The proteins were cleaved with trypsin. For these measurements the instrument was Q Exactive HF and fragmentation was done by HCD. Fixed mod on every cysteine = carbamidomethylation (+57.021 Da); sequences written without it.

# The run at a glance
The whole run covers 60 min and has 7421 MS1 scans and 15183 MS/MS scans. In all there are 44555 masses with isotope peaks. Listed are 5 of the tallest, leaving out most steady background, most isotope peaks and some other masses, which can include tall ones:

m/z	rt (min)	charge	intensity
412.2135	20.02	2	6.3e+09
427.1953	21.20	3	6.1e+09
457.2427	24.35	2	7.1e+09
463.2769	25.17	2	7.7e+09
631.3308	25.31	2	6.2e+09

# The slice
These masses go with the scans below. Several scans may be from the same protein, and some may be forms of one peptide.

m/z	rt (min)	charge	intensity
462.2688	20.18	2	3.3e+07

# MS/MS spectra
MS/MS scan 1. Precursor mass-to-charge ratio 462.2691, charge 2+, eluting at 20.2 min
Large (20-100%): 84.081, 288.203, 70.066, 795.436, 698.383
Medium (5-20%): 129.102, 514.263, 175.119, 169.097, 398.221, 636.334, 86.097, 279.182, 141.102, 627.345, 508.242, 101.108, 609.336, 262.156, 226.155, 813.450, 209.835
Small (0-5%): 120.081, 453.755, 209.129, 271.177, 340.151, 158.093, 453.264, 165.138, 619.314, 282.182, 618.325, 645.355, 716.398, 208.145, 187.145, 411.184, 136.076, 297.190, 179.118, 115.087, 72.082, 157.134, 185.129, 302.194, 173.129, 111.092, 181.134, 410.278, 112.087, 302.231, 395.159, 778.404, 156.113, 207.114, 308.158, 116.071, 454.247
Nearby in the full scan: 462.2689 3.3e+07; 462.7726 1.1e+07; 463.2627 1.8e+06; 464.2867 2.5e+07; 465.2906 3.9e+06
What each peak is:
| m/z | ion |
|---|---|
| 70.066 | immonium P |
| 84.081 | immonium K-NH3 |
| 86.097 | immonium L/I |
| 101.108 | a1 |
| 129.102 | y1-H2O |
| 208.145 | b2-H2O |
| 209.129 | b2-NH3 |
| 226.155 | b2 |
| 279.182 | b3-H2O |
| 297.190 | b3 |
| 398.221 | y7 2+ |
| 453.264 | precursor-H2O 2+ |
| 453.755 | precursor-NH3 2+ |
| 609.336 | y5-H2O |
| 627.345 | y5 |
| 698.383 | y6 |
| 778.404 | y7-NH3 |
| 795.436 | y7 |
Suggested sequence: KPAEHITK [80%]; something unlisted [20%]

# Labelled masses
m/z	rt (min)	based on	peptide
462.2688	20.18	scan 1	KPAEHITK (uncertain)